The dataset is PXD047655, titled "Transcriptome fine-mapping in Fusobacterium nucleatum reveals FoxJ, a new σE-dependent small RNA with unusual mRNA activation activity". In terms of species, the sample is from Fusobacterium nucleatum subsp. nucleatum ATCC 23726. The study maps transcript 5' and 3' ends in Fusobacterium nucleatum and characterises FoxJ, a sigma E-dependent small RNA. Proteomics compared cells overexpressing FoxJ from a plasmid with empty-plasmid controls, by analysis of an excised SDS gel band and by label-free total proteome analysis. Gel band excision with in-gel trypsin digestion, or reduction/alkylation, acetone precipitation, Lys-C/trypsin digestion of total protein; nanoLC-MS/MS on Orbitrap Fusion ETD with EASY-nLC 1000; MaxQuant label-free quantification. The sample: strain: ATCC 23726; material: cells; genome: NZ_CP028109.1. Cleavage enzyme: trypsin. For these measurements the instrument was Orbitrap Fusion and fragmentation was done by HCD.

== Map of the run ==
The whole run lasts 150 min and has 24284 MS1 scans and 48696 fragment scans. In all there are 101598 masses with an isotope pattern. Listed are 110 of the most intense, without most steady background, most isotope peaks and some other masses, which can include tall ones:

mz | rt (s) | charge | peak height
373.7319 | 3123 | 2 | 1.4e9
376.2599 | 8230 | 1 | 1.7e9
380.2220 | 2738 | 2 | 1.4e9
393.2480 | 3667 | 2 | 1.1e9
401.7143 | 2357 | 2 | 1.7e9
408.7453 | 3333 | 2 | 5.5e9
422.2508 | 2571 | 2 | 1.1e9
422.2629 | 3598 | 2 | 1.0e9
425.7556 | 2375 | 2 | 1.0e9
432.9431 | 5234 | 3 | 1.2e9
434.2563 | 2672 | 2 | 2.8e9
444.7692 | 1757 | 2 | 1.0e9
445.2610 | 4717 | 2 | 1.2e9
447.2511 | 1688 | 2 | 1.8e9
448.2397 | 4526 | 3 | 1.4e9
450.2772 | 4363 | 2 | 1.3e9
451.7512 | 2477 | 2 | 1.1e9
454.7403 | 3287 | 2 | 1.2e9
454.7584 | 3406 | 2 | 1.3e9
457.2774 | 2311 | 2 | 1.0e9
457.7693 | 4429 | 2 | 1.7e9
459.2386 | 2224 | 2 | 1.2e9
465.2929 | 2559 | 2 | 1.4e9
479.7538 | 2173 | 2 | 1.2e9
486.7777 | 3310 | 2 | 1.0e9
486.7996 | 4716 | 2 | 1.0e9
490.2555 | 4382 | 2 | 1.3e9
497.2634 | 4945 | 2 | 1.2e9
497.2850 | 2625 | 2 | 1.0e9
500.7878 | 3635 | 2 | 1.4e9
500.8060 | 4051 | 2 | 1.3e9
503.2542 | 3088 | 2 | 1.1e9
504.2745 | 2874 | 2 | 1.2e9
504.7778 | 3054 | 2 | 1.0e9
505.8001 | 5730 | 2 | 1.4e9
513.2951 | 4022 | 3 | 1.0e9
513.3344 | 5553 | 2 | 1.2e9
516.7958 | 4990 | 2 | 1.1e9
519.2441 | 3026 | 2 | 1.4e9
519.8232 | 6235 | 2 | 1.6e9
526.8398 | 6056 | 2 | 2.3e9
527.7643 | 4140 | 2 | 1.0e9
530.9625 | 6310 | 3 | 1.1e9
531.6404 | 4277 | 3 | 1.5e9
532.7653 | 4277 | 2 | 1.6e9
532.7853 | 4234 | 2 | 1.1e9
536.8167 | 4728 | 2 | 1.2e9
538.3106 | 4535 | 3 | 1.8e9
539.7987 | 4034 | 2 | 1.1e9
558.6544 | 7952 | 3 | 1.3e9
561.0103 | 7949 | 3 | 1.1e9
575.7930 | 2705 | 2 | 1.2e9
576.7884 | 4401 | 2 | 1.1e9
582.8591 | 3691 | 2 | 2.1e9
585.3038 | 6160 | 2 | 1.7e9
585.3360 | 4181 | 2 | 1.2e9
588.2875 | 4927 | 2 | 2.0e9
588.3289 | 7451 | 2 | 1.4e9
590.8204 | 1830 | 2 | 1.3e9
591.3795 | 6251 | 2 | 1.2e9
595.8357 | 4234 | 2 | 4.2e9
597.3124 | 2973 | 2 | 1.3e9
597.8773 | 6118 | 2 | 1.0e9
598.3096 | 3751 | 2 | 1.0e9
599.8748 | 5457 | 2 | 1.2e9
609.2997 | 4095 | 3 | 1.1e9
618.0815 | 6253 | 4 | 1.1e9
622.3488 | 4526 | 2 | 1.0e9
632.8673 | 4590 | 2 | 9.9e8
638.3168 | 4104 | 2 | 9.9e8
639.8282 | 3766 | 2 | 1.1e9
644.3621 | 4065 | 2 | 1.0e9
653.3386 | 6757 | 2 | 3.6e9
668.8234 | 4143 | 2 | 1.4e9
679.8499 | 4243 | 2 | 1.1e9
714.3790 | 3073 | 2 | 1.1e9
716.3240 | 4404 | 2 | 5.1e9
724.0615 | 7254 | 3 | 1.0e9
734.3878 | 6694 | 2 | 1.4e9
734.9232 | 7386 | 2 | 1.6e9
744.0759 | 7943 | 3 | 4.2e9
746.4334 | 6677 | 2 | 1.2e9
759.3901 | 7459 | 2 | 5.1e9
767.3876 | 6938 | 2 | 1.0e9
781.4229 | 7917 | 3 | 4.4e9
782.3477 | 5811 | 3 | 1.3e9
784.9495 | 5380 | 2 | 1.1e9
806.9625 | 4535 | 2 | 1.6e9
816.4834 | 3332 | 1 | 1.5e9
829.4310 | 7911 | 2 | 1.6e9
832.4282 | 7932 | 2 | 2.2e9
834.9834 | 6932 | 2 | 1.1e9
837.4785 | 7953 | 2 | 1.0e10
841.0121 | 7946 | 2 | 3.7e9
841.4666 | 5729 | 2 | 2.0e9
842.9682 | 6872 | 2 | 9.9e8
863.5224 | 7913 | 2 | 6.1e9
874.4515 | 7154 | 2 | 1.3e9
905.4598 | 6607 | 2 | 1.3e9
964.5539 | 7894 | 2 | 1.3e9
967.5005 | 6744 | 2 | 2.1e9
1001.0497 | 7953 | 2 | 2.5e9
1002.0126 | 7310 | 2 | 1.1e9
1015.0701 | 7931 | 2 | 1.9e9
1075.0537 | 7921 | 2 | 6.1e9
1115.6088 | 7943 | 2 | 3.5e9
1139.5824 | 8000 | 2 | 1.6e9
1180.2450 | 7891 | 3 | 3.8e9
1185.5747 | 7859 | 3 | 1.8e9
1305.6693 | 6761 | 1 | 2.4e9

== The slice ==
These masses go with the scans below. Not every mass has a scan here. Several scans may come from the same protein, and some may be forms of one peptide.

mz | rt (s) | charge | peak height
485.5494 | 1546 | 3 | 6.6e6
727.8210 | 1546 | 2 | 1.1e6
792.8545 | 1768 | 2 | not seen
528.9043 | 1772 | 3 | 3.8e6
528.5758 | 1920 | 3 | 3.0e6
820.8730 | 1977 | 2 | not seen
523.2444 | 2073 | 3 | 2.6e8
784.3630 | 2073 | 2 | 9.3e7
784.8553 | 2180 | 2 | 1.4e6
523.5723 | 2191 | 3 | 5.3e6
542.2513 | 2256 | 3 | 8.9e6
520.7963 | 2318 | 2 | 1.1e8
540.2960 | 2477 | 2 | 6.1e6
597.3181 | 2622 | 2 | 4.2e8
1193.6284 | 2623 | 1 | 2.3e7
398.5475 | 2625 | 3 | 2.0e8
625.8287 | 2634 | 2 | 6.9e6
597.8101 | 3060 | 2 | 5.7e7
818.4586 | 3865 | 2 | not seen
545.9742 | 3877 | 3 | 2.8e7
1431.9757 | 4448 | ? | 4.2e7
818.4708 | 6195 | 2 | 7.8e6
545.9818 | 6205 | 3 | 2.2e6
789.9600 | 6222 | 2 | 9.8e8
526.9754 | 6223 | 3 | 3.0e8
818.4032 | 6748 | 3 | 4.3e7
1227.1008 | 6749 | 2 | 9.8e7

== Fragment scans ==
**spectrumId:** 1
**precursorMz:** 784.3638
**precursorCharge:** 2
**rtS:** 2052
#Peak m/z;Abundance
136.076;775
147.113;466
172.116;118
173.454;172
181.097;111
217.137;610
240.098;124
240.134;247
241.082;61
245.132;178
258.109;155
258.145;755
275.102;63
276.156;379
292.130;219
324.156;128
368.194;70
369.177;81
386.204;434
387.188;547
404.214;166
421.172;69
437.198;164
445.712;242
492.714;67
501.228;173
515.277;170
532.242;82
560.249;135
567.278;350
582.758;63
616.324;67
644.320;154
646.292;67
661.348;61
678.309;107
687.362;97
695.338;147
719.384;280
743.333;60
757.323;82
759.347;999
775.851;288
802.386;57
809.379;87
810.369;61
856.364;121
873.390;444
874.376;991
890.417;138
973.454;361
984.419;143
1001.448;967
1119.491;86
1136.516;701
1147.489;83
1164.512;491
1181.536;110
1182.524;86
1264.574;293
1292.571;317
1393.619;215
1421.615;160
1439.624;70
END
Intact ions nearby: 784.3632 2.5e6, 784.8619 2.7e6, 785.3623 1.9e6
Leading candidate: MLNREDNQYQEK (confident, 99%)
Peak annotations: imm. Y = 136.076, y1 = 147.113, a2 = 217.137, QE-H2O internal = 240.098, b2 = 245.132, QE internal = 258.109, y2-H2O = 258.145, y2 = 276.156, QY internal = 292.130, y3-H2O = 386.204, y3-NH3 = 387.188, y3 = 404.214, YQE internal = 421.172, b7++ = 437.198, b8-NH3++ = 492.714, b8++ = 501.228, b4 = 515.277, y4 = 567.278, b9++ = 582.758, a5 = 616.324, b5 = 644.320, y5-NH3 = 678.309, y5 = 695.338, b6 = 759.347, parent-NH3++ = 775.851, y6 = 809.379, b7-NH3 = 856.364, b7 = 873.390, a8 = 973.454, b8-NH3 = 984.419, b8 = 1001.448, a9 = 1136.516, b9-NH3 = 1147.489, b9 = 1164.512, a10 = 1264.574, b10 = 1292.571, a11 = 1393.619, b11 = 1421.615

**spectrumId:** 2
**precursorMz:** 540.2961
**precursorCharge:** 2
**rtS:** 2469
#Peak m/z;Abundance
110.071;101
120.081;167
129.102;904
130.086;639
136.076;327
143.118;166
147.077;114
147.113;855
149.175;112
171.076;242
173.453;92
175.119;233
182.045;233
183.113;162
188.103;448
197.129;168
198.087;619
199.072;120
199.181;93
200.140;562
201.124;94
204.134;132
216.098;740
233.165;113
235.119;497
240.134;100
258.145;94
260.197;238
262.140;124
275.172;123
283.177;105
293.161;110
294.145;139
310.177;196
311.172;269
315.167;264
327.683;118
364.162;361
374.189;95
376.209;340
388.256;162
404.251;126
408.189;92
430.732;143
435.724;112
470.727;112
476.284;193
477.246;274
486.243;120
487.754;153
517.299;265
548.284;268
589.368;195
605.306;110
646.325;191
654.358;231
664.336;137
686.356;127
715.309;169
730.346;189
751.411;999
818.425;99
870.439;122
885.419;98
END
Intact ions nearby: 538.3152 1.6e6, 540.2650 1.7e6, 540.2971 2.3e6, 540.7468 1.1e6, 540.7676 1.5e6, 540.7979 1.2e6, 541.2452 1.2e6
Leading candidate: NTIPHEIAGK (confident, 99%)
Peak annotations: imm. H = 110.071, y1-H2O = 129.102, y1-NH3 = 130.086, y1 = 147.113, a2 = 188.103, b2-H2O = 198.087, b2-NH3 = 199.072, y2 = 204.134, b2 = 216.098, PH internal = 235.119, y3-NH3 = 258.145, y3 = 275.172, b3-H2O = 311.172, y6++ = 327.683, PHE internal = 364.162, y7++ = 376.209, y4 = 388.256, IPHE internal = 477.246, y5 = 517.299, PHEIA internal = 548.284, PHEIAG internal = 605.306, y6 = 654.358, y7 = 751.411

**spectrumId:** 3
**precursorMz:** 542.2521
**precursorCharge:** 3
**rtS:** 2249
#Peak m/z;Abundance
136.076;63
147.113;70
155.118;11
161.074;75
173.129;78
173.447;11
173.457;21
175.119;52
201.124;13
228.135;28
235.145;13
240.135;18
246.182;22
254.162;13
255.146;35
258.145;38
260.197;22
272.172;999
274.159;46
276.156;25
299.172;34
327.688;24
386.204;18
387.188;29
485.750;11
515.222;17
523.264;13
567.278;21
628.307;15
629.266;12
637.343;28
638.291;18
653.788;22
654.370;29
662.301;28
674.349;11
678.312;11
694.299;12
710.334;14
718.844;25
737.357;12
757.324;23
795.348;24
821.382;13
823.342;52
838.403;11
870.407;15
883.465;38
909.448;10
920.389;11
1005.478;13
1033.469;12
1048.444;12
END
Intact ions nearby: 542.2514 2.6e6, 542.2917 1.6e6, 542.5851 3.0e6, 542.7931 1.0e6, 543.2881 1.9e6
Leading candidate: (cam)-MLNREDNQYQEK (unlikely, 35%)
Peak annotations: imm. Y = 136.076, y1 = 147.113, a1 = 161.074, y2-H2O = 258.145, a2 = 274.159, y2 = 276.156, y3-H2O = 386.204, y3-NH3 = 387.188, NRED internal = 515.222, y4 = 567.278, y10-NH3++ = 653.788, y10++ = 662.301, y5-NH3 = 678.312, y11-NH3++ = 710.334, y11++ = 718.844

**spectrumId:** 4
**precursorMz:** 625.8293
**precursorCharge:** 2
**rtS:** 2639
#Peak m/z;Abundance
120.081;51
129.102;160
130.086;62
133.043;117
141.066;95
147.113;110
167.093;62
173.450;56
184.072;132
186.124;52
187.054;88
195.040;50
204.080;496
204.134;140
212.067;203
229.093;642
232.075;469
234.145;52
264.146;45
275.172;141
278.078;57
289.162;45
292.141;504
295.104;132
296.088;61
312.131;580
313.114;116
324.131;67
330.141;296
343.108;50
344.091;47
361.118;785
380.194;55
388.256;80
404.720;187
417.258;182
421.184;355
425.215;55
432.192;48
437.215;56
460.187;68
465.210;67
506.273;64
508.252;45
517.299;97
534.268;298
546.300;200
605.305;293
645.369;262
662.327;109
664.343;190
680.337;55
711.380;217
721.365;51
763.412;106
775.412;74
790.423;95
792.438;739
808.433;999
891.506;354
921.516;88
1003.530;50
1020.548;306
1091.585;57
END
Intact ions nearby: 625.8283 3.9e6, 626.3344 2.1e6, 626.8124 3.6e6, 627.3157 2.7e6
Relative to scan 2, the neutral mass is about 171.07 Da heavier. The peaks in common include that scan's y1, y2, y3, y4 and y5.
Leading candidate: NNTIPH(cam)EIAGK (likely, 75%)
Peak annotations: y1-H2O = 129.102, y1-NH3 = 130.086, y1 = 147.113, y2-H2O = 186.124, y2 = 204.134, b2-NH3 = 212.067, b2 = 229.093, y3 = 275.172, b3-H2O = 312.131, b3-NH3 = 313.114, b3 = 330.141, y4 = 388.256, y7++ = 404.720, PH(cam)E internal = 421.184, b4-H2O = 425.215, H(cam)EI internal = 437.215, TIPH(cam) internal = 506.273, H(cam)EIA internal = 508.252, y5 = 517.299, IPH(cam)E internal = 534.268, PH(cam)EIA internal = 605.305, PH(cam)EIAG internal = 662.327, y6 = 711.380, y7-H2O = 790.423, y7 = 808.433, y8 = 921.516

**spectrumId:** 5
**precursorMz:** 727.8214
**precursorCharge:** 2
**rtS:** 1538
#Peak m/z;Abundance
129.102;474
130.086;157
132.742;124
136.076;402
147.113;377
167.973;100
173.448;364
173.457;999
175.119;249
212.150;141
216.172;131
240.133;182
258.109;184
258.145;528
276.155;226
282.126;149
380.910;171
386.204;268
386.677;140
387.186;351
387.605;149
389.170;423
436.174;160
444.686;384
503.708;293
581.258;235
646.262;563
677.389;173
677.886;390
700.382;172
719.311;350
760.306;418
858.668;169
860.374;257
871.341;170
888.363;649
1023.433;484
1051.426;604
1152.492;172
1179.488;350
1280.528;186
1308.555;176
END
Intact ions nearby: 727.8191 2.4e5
Leading candidate: MNREDNQYQEK (confident, 99%)
Peak annotations: y1-H2O = 129.102, y1-NH3 = 130.086, imm. Y = 136.076, y1 = 147.113, QE internal = 258.109, y2-H2O = 258.145, y2 = 276.155, y3-H2O = 386.204, y3-NH3 = 387.186, b7-NH3++ = 436.174, b7++ = 444.686, b5 = 646.262, parent-NH3++ = 719.311, b6 = 760.306, a7 = 860.374, b7-NH3 = 871.341, b7 = 888.363, a8 = 1023.433, b8 = 1051.426, b9 = 1179.488

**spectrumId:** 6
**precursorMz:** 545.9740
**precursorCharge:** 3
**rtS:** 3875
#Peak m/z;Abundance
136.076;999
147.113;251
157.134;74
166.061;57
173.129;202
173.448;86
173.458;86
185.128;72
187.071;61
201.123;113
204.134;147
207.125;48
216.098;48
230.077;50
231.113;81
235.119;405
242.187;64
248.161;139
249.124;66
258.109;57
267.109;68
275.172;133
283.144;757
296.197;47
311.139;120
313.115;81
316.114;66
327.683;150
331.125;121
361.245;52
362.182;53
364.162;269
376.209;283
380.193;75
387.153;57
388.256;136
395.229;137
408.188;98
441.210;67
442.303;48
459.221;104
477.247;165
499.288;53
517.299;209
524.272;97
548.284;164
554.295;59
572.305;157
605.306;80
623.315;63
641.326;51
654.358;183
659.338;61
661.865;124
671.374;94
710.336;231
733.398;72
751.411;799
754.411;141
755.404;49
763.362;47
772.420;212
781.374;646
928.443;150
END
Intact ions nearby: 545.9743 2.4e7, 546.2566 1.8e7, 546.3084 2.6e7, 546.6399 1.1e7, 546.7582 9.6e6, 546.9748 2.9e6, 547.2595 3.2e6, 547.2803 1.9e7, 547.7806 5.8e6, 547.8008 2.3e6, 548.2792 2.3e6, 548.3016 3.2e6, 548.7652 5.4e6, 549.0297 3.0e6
Against scan 2, this peptide measures about 556.32 Da heavier. The peaks in common include that scan's y2, y3, y4, y5, y6, y6++, y7 and y7++. Shifted by that mass: scan 2's b2 to 772.420 (b7 here).
Leading candidate: ISLKN(deam)NTIPHEIAGK (possible, 55%); or ISLKNN(deam)TIPHEIAGK (possible, 40%)
Peak annotations under the best match: y1 = 147.113, a2 = 173.129, b2 = 201.123, y2 = 204.134, y3 = 275.172, b3-H2O = 296.197, N(deam)NT-H2O internal = 313.115, y6++ = 327.683, N(deam)NT internal = 331.125, HEI-H2O internal = 362.182, PHE internal = 364.162, y7++ = 376.209, HEI internal = 380.193, y4 = 388.256, b4 = 442.303, KN(deam)NT internal = 459.221, IPHE internal = 477.247, y5-H2O = 499.288, y5 = 517.299, PHEIA internal = 548.284, PHEIAG internal = 605.306, y6 = 654.358, b6 = 671.374, y7-H2O = 733.398, y7 = 751.411, b7-H2O = 754.411, b7 = 772.420

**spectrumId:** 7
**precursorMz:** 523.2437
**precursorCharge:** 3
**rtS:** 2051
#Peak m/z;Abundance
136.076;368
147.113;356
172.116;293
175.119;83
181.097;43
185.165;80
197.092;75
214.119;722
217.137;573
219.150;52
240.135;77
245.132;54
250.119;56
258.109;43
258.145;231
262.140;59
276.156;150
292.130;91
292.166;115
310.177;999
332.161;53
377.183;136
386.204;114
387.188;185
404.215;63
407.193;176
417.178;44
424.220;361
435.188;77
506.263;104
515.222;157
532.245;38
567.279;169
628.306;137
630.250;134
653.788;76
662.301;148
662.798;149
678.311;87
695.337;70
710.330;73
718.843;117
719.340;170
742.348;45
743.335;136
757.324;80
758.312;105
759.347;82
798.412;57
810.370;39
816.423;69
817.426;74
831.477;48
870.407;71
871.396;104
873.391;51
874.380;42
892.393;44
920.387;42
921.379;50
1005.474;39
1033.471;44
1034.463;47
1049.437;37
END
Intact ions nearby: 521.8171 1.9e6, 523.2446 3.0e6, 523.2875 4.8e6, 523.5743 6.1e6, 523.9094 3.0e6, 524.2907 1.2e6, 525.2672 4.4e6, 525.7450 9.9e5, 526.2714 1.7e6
Same neutral mass as scan 1, in a different charge state and at about the same time. Recurring here: that scan's b2, b6, b7, y1, y2, y3, y4 and y5.
Leading candidate: MLNREDNQYQEK (confident, 99%)
Peak annotations: imm. Y = 136.076, y1 = 147.113, a2 = 217.137, b2 = 245.132, b4++ = 258.145, y2 = 276.156, y3-H2O = 386.204, y3-NH3 = 387.188, y3 = 404.215, NRED internal = 515.222, y4 = 567.279, y10-NH3++ = 653.788, y10++ = 662.301, y10++ M+1 = 662.798, y5-NH3 = 678.311, y5 = 695.337, y11-NH3++ = 710.330, y11++ = 718.843, y11++ M+1 = 719.340, b6 = 759.347, b7 = 873.391

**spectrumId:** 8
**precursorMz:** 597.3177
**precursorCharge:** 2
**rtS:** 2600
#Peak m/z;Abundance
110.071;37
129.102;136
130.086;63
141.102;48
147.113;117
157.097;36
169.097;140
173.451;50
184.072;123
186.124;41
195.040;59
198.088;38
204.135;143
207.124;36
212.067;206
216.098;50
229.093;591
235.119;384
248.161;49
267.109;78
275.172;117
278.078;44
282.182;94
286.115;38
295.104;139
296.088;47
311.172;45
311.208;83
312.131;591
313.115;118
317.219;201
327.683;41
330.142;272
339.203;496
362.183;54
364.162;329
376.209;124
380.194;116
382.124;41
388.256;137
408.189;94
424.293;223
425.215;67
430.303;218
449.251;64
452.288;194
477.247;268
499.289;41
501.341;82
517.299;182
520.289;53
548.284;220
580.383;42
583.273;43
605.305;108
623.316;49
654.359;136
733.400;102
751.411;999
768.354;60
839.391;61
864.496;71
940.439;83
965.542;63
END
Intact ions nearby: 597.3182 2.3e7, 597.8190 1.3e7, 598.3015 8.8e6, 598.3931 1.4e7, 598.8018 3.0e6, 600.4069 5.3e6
Against scan 2, the neutral mass is about 114.04 Da heavier. The peaks in common include scan 2's y2, y3, y4, y5, y6, y6++, y7 and y7++. Shifted by that mass: that scan's b2 to 330.142 (b3 here).
Leading candidate: NNTIPHEIAGK (confident, 99%)
Peak annotations: imm. H = 110.071, y1-H2O = 129.102, y1-NH3 = 130.086, y1 = 147.113, y2-H2O = 186.124, NT-H2O internal = 198.088, y2 = 204.135, PH-CO internal = 207.124, b2-NH3 = 212.067, NT internal = 216.098, b2 = 229.093, PH internal = 235.119, HE internal = 267.109, y3 = 275.172, b3-H2O = 312.131, b3-NH3 = 313.115, y6++ = 327.683, b3 = 330.142, HEI-H2O internal = 362.183, PHE internal = 364.162, y7++ = 376.209, HEI internal = 380.194, y4 = 388.256, b4-H2O = 425.215, TIPH internal = 449.251, IPHE internal = 477.247, y5-H2O = 499.289, y5 = 517.299, PHEIA internal = 548.284, PHEIAG internal = 605.305, y6 = 654.359, y7-H2O = 733.400, y7 = 751.411, y8 = 864.496, y9 = 965.542

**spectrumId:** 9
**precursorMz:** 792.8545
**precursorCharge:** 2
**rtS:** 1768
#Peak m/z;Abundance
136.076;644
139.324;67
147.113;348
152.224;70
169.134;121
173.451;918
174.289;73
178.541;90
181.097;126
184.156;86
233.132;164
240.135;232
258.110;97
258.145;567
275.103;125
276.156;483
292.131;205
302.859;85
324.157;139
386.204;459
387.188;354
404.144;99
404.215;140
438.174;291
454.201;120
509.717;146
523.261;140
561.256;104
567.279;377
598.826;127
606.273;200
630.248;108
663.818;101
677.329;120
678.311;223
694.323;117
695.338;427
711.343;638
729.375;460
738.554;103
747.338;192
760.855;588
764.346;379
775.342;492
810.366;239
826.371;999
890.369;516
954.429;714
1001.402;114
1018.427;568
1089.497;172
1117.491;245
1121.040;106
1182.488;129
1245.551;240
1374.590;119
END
Compared with scan 1, this peptide measures about 16.98 Da heavier. Recurring here: scan 1's y1, y2, y3, y4 and y5. Moved by the same mass, divided by the ion's charge: scan 1's b7 to 890.369, b8 to 1018.427, b8++ to 509.717.
Leading candidate: M(ox)LNREDN(deam)QYQEK (confident, 99%)
Peak annotations: imm. Y = 136.076, y1 = 147.113, a2 = 233.132, QE internal = 258.110, y2-H2O = 258.145, y2 = 276.156, QY internal = 292.131, y3-H2O = 386.204, y3-NH3 = 387.188, y3 = 404.215, b8++ = 509.717, y4 = 567.279, y5-H2O = 677.329, y5-NH3 = 678.311, y5 = 695.338, b6-CH4SO = 711.343, parent-CH4SO++ = 760.855, b6 = 775.342, y6 = 810.366, b7-CH4SO = 826.371, b7 = 890.369, b8-CH4SO = 954.429, b8-NH3 = 1001.402, b8 = 1018.427, b9-CH4SO = 1117.491, b10-CH4SO = 1245.551, b11-CH4SO = 1374.590

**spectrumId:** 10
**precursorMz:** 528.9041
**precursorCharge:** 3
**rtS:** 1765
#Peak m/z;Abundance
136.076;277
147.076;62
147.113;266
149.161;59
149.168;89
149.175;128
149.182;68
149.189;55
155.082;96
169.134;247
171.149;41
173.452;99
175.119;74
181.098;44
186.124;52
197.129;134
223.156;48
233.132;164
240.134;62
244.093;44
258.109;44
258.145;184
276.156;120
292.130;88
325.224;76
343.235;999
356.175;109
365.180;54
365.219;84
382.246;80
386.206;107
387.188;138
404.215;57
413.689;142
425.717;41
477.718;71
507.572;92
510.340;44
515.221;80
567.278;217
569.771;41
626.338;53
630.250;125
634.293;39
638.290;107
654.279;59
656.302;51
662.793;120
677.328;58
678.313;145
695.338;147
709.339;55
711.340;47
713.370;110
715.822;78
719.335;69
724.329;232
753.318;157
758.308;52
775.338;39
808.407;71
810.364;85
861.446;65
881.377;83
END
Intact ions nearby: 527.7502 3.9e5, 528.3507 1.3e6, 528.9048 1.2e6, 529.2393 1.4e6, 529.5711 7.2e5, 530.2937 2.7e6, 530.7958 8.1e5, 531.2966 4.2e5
The same neutral mass as scan 9, in a different charge state and at about the same time. Recurring here: that scan's b6, y1, y2, y3, y4, y5 and y6.
Leading candidate: M(ox)LNREDN(deam)QYQEK (probable, 95%)
Peak annotations: imm. Y = 136.076, y1 = 147.113, b2-CH4SO = 197.129, a2 = 233.132, y2-H2O = 258.145, y2 = 276.156, y3-H2O = 386.206, y3-NH3 = 387.188, y3 = 404.215, parent-CH4SO+++ = 507.572, NRED internal = 515.221, y4 = 567.278, y10-NH3++ = 654.279, y10++ = 662.793, y5-H2O = 677.328, y5-NH3 = 678.313, y5 = 695.338, b6-CH4SO = 711.340, y11++ = 719.335, b6-NH3 = 758.308, b6 = 775.338, y6 = 810.364

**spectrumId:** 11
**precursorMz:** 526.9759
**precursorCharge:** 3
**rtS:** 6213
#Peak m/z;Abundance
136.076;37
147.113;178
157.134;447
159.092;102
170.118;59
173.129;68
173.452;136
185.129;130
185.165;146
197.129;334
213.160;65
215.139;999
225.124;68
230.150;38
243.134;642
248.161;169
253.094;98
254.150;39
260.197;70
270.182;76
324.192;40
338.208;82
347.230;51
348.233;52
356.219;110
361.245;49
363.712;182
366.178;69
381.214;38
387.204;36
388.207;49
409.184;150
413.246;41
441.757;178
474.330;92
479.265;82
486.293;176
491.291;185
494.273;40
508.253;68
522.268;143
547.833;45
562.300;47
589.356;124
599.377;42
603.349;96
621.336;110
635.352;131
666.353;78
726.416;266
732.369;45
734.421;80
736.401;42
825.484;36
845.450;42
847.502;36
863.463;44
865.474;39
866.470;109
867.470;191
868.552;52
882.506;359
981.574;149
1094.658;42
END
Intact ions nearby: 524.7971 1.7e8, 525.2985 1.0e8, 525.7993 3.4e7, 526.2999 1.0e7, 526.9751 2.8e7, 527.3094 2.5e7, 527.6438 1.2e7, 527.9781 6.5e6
Leading candidate: EILELVGVHDILTK (confident, 99%)
Peak annotations: y1 = 147.113, LV-CO internal = 185.165, LV internal = 213.160, a2 = 215.139, b2-H2O = 225.124, y2-H2O = 230.150, b2 = 243.134, y2 = 248.161, HD internal = 253.094, LVG internal = 270.182, b3-H2O = 338.208, b3 = 356.219, y3 = 361.245, y6++ = 363.712, HDI internal = 366.178, GVHD internal = 409.184, y7++ = 413.246, y8++ = 441.757, y4 = 474.330, HDIL internal = 479.265, y9++ = 491.291, y10++ = 547.833, y5 = 589.356, y11-H2O++ = 603.349, y6 = 726.416, y7 = 825.484, y8-NH3 = 865.474, y8 = 882.506, y9 = 981.574, y10 = 1094.658

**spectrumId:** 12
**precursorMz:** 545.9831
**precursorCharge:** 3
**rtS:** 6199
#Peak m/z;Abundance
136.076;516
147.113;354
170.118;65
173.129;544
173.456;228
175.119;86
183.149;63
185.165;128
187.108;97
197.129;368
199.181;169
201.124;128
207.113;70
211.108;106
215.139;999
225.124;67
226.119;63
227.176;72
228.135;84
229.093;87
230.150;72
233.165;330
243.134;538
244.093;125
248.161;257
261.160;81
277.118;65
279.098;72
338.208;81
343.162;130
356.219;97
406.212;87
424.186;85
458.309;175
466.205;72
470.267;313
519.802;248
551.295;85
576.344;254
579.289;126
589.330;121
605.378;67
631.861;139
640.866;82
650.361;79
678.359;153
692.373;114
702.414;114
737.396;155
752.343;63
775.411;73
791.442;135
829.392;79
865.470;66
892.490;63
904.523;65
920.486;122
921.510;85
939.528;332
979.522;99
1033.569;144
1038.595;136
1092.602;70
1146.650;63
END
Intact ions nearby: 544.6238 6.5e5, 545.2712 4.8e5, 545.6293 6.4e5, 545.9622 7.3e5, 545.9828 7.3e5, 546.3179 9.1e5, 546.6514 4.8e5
Against scan 11, the neutral mass is about 57.02 Da heavier. The peaks in common include scan 11's b2, b3, y1 and y2. Shifted by that mass, divided by the ion's charge: that scan's y8 to 939.528, y8++ to 470.267, y9 to 1038.595, y9++ to 519.802, y10++ to 576.344.
Leading candidate: EILELVGVH(cam)DILTK (likely, 70%)
Peak annotations: y1 = 147.113, IL-CO internal = 199.181, a2 = 215.139, b2-H2O = 225.124, IL internal = 227.176, y2-H2O = 230.150, b2 = 243.134, y2 = 248.161, b3-H2O = 338.208, b3 = 356.219, GVH(cam)D internal = 466.205, y8++ = 470.267, y9++ = 519.802, y10++ = 576.344, y11-H2O++ = 631.861, y11++ = 640.866, y8-H2O = 921.510, y8 = 939.528, y9 = 1038.595

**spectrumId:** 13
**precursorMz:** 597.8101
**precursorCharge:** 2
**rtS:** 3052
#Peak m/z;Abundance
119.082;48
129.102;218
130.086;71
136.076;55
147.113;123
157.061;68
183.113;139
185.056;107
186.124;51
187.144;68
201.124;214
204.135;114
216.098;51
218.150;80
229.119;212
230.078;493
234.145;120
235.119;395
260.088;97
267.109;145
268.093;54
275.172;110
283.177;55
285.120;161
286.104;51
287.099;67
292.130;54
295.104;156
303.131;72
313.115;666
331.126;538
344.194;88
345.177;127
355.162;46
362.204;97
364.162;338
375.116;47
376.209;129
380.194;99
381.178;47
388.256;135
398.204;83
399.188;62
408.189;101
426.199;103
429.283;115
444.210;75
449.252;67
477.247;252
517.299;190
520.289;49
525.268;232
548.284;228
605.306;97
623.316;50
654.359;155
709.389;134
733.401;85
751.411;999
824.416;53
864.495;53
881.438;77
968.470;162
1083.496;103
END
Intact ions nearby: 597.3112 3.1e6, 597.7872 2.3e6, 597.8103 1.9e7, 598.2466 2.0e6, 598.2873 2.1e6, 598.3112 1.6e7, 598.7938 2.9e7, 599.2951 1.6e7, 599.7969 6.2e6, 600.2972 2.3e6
Compared with scan 8, the neutral mass is about 0.98 Da heavier. Shared peaks include scan 8's y2, y3, y4, y5, y6, y7, y7++ and y8. Moved by the same mass: scan 8's b2 to 230.078, b3 to 331.126.
Leading candidate: N(deam)NTIPHEIAGK (likely, 65%); or NN(deam)TIPHEIAGK (unlikely, 30%)
Peak annotations under the best match: y1-H2O = 129.102, y1-NH3 = 130.086, y1 = 147.113, y2-H2O = 186.124, y2 = 204.135, NT internal = 216.098, b2 = 230.078, PH internal = 235.119, HE internal = 267.109, y3 = 275.172, a3 = 303.131, b3-H2O = 313.115, b3 = 331.126, PHE internal = 364.162, y7++ = 376.209, HEI internal = 380.194, y4 = 388.256, b4-H2O = 426.199, b4 = 444.210, TIPH internal = 449.252, IPHE internal = 477.247, y5 = 517.299, PHEIA internal = 548.284, PHEIAG internal = 605.306, y6 = 654.359, y7-H2O = 733.401, y7 = 751.411, y8 = 864.495

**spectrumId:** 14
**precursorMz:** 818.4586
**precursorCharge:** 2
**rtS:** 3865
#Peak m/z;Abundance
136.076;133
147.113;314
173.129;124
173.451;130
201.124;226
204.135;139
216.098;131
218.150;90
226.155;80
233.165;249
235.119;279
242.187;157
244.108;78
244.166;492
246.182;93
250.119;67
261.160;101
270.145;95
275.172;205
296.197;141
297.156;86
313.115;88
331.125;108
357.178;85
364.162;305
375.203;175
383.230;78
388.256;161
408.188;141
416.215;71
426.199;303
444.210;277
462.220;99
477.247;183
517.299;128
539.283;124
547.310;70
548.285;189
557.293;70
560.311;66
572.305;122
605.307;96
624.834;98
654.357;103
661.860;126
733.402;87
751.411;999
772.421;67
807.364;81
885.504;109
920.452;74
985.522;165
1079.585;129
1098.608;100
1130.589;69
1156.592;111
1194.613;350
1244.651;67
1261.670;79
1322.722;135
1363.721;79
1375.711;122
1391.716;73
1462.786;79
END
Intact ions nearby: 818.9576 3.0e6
Compared with scan 8, this peptide measures about 442.28 Da heavier. Recurring here: that scan's y1, y2, y3, y4, y5, y6 and y7. Moved by the same mass: scan 8's b3 to 772.421 (b7 here).
Leading candidate: ISLKN(deam)NTIPHEIAGK (confident, 98%)
Peak annotations: y1 = 147.113, a2 = 173.129, b2 = 201.124, y2 = 204.135, y3 = 275.172, b3-H2O = 296.197, N(deam)NT-H2O internal = 313.115, N(deam)NT internal = 331.125, PHE internal = 364.162, y4 = 388.256, N(deam)NTI internal = 444.210, IPHE internal = 477.247, y5 = 517.299, PHEIA internal = 548.285, b10++ = 560.311, PHEIAG internal = 605.307, b11++ = 624.834, y6 = 654.357, y12++ = 661.860, y7-H2O = 733.402, y7 = 751.411, b7 = 772.421, b8 = 885.504, y10 = 1079.585, y11 = 1194.613

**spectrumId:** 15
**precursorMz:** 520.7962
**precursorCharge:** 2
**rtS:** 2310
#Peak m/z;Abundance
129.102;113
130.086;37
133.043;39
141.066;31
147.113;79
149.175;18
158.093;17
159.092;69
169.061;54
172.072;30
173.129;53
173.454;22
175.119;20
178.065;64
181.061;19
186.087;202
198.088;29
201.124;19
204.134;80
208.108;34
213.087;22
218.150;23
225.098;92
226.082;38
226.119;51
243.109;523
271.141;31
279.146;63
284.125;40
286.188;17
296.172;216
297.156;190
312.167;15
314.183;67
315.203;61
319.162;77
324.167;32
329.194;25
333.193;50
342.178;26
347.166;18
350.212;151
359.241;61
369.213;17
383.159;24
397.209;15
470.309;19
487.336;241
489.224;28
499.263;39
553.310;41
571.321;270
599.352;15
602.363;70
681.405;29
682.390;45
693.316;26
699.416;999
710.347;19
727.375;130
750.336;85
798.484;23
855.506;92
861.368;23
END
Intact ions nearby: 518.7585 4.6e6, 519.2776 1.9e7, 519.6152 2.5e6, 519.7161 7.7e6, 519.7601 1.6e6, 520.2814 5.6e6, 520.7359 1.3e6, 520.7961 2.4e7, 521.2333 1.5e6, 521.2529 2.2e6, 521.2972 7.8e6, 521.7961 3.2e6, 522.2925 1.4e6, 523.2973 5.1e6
Leading candidate: ANGVPDAIRK (confident, 99%)
Peak annotations: y1-H2O = 129.102, y1-NH3 = 130.086, y1 = 147.113, a2 = 158.093, b2-NH3 = 169.061, NG internal = 172.072, b2 = 186.087, PD internal = 213.087, b3-H2O = 225.098, b3-NH3 = 226.082, b3 = 243.109, NGV internal = 271.141, PDA internal = 284.125, y2-NH3 = 286.188, a4 = 314.183, b4-H2O = 324.167, b4 = 342.178, y6++ = 350.212, PDAI internal = 397.209, y4-NH3 = 470.309, y4 = 487.336, PDAIR internal = 553.310, y5 = 602.363, y6-H2O = 681.405, y6-NH3 = 682.390, y6 = 699.416, y7 = 798.484, y8 = 855.506

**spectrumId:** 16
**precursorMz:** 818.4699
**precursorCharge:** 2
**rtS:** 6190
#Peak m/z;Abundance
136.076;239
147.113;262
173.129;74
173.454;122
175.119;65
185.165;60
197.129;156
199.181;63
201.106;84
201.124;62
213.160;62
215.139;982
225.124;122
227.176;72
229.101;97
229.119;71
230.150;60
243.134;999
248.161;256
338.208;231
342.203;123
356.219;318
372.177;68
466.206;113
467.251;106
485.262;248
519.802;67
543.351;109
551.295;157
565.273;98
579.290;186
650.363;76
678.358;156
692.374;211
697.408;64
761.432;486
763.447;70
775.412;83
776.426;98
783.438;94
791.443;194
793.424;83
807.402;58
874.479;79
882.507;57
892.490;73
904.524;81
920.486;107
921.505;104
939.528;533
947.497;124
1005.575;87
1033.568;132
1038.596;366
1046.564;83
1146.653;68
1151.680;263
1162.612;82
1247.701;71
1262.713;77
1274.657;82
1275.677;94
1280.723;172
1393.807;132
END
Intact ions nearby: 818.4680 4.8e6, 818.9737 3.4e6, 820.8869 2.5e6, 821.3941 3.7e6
Compared with scan 11, the neutral mass is about 57.02 Da heavier. Recurring here: that scan's b2, b3, y1 and y2. Moved by the same mass, divided by the ion's charge: scan 11's y6 to 783.438, y7 to 882.507, y8 to 939.528, y9 to 1038.596, y9++ to 519.802.
Leading candidate: EILELVGVH(cam)DILTK (likely, 75%)
Peak annotations: y1 = 147.113, LV-CO internal = 185.165, IL-CO internal = 199.181, DI-CO internal = 201.124, LV internal = 213.160, a2 = 215.139, b2-H2O = 225.124, IL internal = 227.176, DI internal = 229.119, y2-H2O = 230.150, b2 = 243.134, y2 = 248.161, b3-H2O = 338.208, ELV internal = 342.203, b3 = 356.219, GVH(cam)D internal = 466.206, b4-H2O = 467.251, b4 = 485.262, y9++ = 519.802, b6 = 697.408, y6 = 783.438, y7 = 882.507, y8 = 939.528, y9 = 1038.596, y10 = 1151.680, b10 = 1162.612, y11-H2O = 1262.713, y11 = 1280.723, y12 = 1393.807

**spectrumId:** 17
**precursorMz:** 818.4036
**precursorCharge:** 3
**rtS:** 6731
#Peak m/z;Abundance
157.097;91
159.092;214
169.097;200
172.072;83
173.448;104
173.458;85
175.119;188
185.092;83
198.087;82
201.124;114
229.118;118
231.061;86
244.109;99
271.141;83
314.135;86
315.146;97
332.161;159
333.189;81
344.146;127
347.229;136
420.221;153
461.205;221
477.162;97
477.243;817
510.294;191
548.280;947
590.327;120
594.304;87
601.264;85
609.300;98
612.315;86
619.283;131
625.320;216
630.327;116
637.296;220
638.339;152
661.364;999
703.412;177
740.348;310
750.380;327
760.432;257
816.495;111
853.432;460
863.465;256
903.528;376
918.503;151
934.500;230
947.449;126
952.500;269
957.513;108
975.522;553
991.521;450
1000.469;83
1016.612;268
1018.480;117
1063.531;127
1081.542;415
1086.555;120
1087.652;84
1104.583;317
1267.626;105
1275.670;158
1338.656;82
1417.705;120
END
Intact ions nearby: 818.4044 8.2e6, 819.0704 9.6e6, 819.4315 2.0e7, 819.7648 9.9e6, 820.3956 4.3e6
Leading candidate: WGATTLWMAPAYEGTGVIAGSASR (confident, 99%)
Peak annotations: GV internal = 157.097, imm. W = 159.092, AP internal = 169.097, y1 = 175.119, b2 = 244.109, b3 = 315.146, PAY internal = 332.161, y3 = 333.189, y4 = 420.221, PAYE internal = 461.205, y5 = 477.243, y6 = 548.280, b6-H2O = 612.315, y13-H2O++ = 625.320, b6 = 630.327, y7 = 661.364, y8 = 760.432, y10 = 918.503, b8 = 947.449, y11-H2O = 957.513, y11 = 975.522, b9-H2O = 1000.469, b9 = 1018.480, y12-H2O = 1086.555, y13 = 1267.626, y15-H2O = 1417.705

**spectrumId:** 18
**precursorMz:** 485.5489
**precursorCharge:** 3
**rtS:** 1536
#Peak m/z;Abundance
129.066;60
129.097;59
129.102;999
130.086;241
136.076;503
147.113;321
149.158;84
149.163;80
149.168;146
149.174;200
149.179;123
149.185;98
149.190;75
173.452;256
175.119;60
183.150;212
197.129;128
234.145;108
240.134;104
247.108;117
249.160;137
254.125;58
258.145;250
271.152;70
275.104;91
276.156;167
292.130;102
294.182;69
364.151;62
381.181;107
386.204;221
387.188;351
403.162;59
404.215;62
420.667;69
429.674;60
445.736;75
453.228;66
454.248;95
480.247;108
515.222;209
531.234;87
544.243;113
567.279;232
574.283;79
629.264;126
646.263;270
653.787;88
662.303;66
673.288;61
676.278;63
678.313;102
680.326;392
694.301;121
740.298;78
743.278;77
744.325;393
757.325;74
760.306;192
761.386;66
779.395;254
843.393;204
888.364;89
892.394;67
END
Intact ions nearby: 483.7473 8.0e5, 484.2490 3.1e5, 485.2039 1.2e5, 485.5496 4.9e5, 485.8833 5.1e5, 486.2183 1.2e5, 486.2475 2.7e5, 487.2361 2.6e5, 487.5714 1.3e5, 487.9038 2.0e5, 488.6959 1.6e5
The same neutral mass as scan 5, at another charge and at about the same time. Shared peaks include that scan's b5, b6, b7, y1 and y2.
Leading candidate: MNREDNQYQEK (confident, 99%)
Peak annotations: y1-H2O = 129.102, y1-NH3 = 130.086, imm. Y = 136.076, y1 = 147.113, y2-H2O = 258.145, y2 = 276.156, y3-H2O = 386.204, y3-NH3 = 387.188, y3 = 404.215, NRED internal = 515.222, b4 = 531.234, y4 = 567.279, b5 = 646.263, y10-NH3++ = 653.787, y10++ = 662.303, y5-NH3 = 678.313, b6-NH3 = 743.278, b6 = 760.306, b7 = 888.364

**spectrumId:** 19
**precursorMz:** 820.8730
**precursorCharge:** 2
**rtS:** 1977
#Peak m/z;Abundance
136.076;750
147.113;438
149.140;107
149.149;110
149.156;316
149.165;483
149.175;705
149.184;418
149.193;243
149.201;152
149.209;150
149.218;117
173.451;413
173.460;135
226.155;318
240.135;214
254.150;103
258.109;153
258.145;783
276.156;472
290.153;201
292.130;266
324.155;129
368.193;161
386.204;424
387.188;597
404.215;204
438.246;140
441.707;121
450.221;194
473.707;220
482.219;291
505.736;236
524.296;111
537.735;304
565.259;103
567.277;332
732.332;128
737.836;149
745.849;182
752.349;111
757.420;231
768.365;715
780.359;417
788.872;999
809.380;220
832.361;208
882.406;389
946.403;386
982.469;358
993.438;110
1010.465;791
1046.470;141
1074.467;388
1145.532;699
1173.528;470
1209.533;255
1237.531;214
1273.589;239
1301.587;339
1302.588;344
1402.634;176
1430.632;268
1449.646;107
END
Compared with scan 9, this peptide measures about 56.04 Da heavier. The peaks in common include scan 9's y1, y2, y3 and y4. Moved by the same mass, divided by the ion's charge: that scan's b7 to 946.403, b8 to 1074.467, b8++ to 537.735.
Leading candidate: (cam)-M(ox)LNREDNQYQEK (possible, 55%); or M(ox)LNRE(cam)DNQYQEK (unlikely, 5%); or M(ox)LNRED(cam)NQYQEK (unlikely, 5%)
Peak annotations under the best match: imm. Y = 136.076, y1 = 147.113, b2-CH4SO = 254.150, y2-H2O = 258.145, y2 = 276.156, a2 = 290.153, b3-CH4SO = 368.193, y3-H2O = 386.204, y3-NH3 = 387.188, y3 = 404.215, b7++ = 473.707, b4-CH4SO = 524.296, b8++ = 537.735, y4 = 567.277, b6-CH4SO = 768.365, parent-CH4SO++ = 788.872, y6 = 809.380, b6 = 832.361, b7-CH4SO = 882.406, b7 = 946.403, b8-CH4SO = 1010.465, a8 = 1046.470, b8 = 1074.467, b9-CH4SO = 1173.528, a9 = 1209.533, b9 = 1237.531, b10-CH4SO = 1301.587, b10-CH4SO M+1 = 1302.588, b11-CH4SO = 1430.632

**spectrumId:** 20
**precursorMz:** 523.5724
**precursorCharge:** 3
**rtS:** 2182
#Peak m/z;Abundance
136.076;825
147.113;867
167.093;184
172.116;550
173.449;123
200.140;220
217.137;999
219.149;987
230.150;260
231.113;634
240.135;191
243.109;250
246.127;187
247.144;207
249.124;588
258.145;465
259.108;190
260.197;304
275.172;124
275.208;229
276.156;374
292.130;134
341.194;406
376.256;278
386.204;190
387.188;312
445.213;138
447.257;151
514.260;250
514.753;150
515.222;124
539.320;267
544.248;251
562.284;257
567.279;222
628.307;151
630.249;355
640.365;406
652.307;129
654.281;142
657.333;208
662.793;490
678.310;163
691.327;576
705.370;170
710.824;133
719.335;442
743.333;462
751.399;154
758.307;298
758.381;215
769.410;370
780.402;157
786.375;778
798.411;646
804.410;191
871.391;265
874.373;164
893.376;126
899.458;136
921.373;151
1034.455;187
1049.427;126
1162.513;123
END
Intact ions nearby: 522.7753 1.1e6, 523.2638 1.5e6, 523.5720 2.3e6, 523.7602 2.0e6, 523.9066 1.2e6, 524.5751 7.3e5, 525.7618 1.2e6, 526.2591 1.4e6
Relative to scan 1, the neutral mass is about 0.98 Da heavier. The peaks in common include scan 1's y1, y2 and y4. Shifted by that mass: scan 1's b7 to 874.373.
Leading candidate: MLN(deam)REDNQYQEK (probable, 85%); or MLNREDN(deam)QYQEK (unlikely, 10%)
Peak annotations under the best match: imm. Y = 136.076, y1 = 147.113, a2 = 217.137, y2-H2O = 258.145, y2 = 276.156, y3-H2O = 386.204, y3-NH3 = 387.188, LN(deam)RE internal = 514.260, REDN internal = 515.222, y4 = 567.279, y10-NH3++ = 654.281, y10++ = 662.793, y5-NH3 = 678.310, y11-NH3++ = 710.824, y11++ = 719.335, b7 = 874.373

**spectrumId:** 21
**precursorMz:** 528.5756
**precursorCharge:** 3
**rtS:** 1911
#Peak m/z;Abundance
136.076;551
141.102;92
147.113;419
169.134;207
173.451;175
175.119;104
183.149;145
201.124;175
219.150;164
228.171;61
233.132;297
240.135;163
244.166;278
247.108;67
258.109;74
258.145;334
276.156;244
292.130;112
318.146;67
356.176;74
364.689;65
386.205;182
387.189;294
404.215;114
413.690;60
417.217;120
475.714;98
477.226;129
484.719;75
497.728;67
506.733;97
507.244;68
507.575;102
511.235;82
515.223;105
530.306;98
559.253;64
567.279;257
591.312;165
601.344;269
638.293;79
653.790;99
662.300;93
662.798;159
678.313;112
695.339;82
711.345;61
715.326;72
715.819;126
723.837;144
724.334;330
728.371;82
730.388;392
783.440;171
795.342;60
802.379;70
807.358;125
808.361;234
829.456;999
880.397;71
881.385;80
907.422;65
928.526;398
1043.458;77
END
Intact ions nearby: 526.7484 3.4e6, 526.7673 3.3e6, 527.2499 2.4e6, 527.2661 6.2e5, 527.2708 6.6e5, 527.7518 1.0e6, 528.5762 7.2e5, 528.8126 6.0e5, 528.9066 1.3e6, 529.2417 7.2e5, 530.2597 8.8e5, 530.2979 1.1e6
Relative to scan 10, this peptide measures about 0.99 Da lighter. The peaks in common include scan 10's y1, y2, y3, y4 and y5. Moved by the same mass, divided by the ion's charge: scan 10's y10++ to 662.300.
Leading candidate: M(ox)LNREDNQYQEK (confident, 99%)
Peak annotations: imm. Y = 136.076, y1 = 147.113, a2 = 233.132, y2-H2O = 258.145, y2 = 276.156, y3-H2O = 386.205, y3-NH3 = 387.189, y3 = 404.215, parent-CH4SO+++ = 507.244, parent-CH4SO+++ M+1 = 507.575, NRED internal = 515.223, y4 = 567.279, y10-NH3++ = 653.790, y10++ = 662.300, y5-NH3 = 678.313, y5 = 695.339, b6-CH4SO = 711.345

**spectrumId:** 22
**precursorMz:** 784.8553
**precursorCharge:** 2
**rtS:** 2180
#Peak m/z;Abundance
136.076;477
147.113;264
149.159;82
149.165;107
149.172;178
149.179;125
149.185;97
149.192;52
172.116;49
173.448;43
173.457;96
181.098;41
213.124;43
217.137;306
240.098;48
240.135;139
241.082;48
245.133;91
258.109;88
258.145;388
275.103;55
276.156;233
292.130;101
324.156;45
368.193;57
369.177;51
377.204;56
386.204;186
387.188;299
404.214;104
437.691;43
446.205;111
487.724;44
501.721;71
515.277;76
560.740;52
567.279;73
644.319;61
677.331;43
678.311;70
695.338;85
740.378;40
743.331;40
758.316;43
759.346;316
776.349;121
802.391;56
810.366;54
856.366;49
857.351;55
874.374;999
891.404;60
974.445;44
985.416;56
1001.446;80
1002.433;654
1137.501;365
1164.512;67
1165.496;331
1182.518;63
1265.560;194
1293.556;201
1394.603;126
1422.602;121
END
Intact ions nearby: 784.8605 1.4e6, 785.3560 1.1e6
Same neutral mass as scan 20, at another charge and at about the same time. A modification may sit on another residue here, which would move the fragments between the two sites. Recurring here: scan 20's b7, y1, y2 and y4.
Leading candidate: MLNREDN(deam)QYQEK (confident, 99%)
Peak annotations: imm. Y = 136.076, y1 = 147.113, a2 = 217.137, QE-H2O internal = 240.098, b2 = 245.133, QE internal = 258.109, y2-H2O = 258.145, y2 = 276.156, QY internal = 292.130, y3-H2O = 386.204, y3-NH3 = 387.188, y3 = 404.214, b7++ = 437.691, b8++ = 501.721, b4 = 515.277, y4 = 567.279, b5 = 644.319, y5-H2O = 677.331, y5-NH3 = 678.311, y5 = 695.338, b6 = 759.346, parent-NH3++ = 776.349, y6 = 810.366, b7-H2O = 856.366, b7-NH3 = 857.351, b7 = 874.374, a8 = 974.445, b8 = 1002.433, a9 = 1137.501, b9 = 1165.496, a10 = 1265.560, b10 = 1293.556, a11 = 1394.603, b11 = 1422.602

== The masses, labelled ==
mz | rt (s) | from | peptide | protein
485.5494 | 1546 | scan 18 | MNREDNQYQEK | a variant or close relative of rpsE
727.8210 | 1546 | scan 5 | MNREDNQYQEK | a variant or close relative of rpsE
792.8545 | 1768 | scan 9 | M(ox)LNREDN(deam)QYQEK | rpsE
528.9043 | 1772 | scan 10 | M(ox)LNREDN(deam)QYQEK | rpsE
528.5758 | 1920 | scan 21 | M(ox)LNREDNQYQEK | rpsE
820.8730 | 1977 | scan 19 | (cam)-M(ox)LNREDNQYQEK (uncertain) | rpsE, if the peptide is right
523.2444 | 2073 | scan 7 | MLNREDNQYQEK | rpsE
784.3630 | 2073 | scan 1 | MLNREDNQYQEK | rpsE
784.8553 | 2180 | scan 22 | MLNREDN(deam)QYQEK | rpsE
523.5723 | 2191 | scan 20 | MLN(deam)REDNQYQEK (site uncertain) | rpsE
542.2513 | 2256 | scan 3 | (cam)-MLNREDNQYQEK (only a guess) | rpsE, if the peptide is right
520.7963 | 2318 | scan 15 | ANGVPDAIRK | rpsE
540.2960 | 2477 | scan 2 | NTIPHEIAGK | rpsE
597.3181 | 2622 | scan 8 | NNTIPHEIAGK | rpsE
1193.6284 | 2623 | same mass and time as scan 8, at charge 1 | NNTIPHEIAGK | rpsE
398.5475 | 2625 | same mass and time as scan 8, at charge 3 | NNTIPHEIAGK | rpsE
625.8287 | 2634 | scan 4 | NNTIPH(cam)EIAGK (uncertain) | rpsE, if the peptide is right
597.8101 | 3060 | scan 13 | N(deam)NTIPHEIAGK (site uncertain) | rpsE
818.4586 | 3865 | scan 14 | ISLKN(deam)NTIPHEIAGK | rpsE
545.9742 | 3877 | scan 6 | ISLKN(deam)NTIPHEIAGK (site uncertain) | rpsE
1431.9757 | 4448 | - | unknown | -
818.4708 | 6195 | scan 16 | EILELVGVH(cam)DILTK (uncertain) | rpsE, if the peptide is right
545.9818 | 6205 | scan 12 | EILELVGVH(cam)DILTK (uncertain) | rpsE, if the peptide is right
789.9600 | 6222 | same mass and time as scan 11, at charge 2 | EILELVGVHDILTK | rpsE
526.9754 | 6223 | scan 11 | EILELVGVHDILTK | rpsE
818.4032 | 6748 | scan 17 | WGATTLWMAPAYEGTGVIAGSASR | rpsE
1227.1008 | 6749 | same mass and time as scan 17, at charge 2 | WGATTLWMAPAYEGTGVIAGSASR | rpsE

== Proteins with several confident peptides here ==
- Scans 1, 2, 5, 6, 7, 8, 9, 10, 11, 13, 14, 15, 17, 18, 20, 21 and 22: 8 peptides of Small ribosomal subunit protein uS5 (rpsE, Q8RIH3) or of its close relatives. Scans 3, 4, 12, 16 and 19 may belong here too.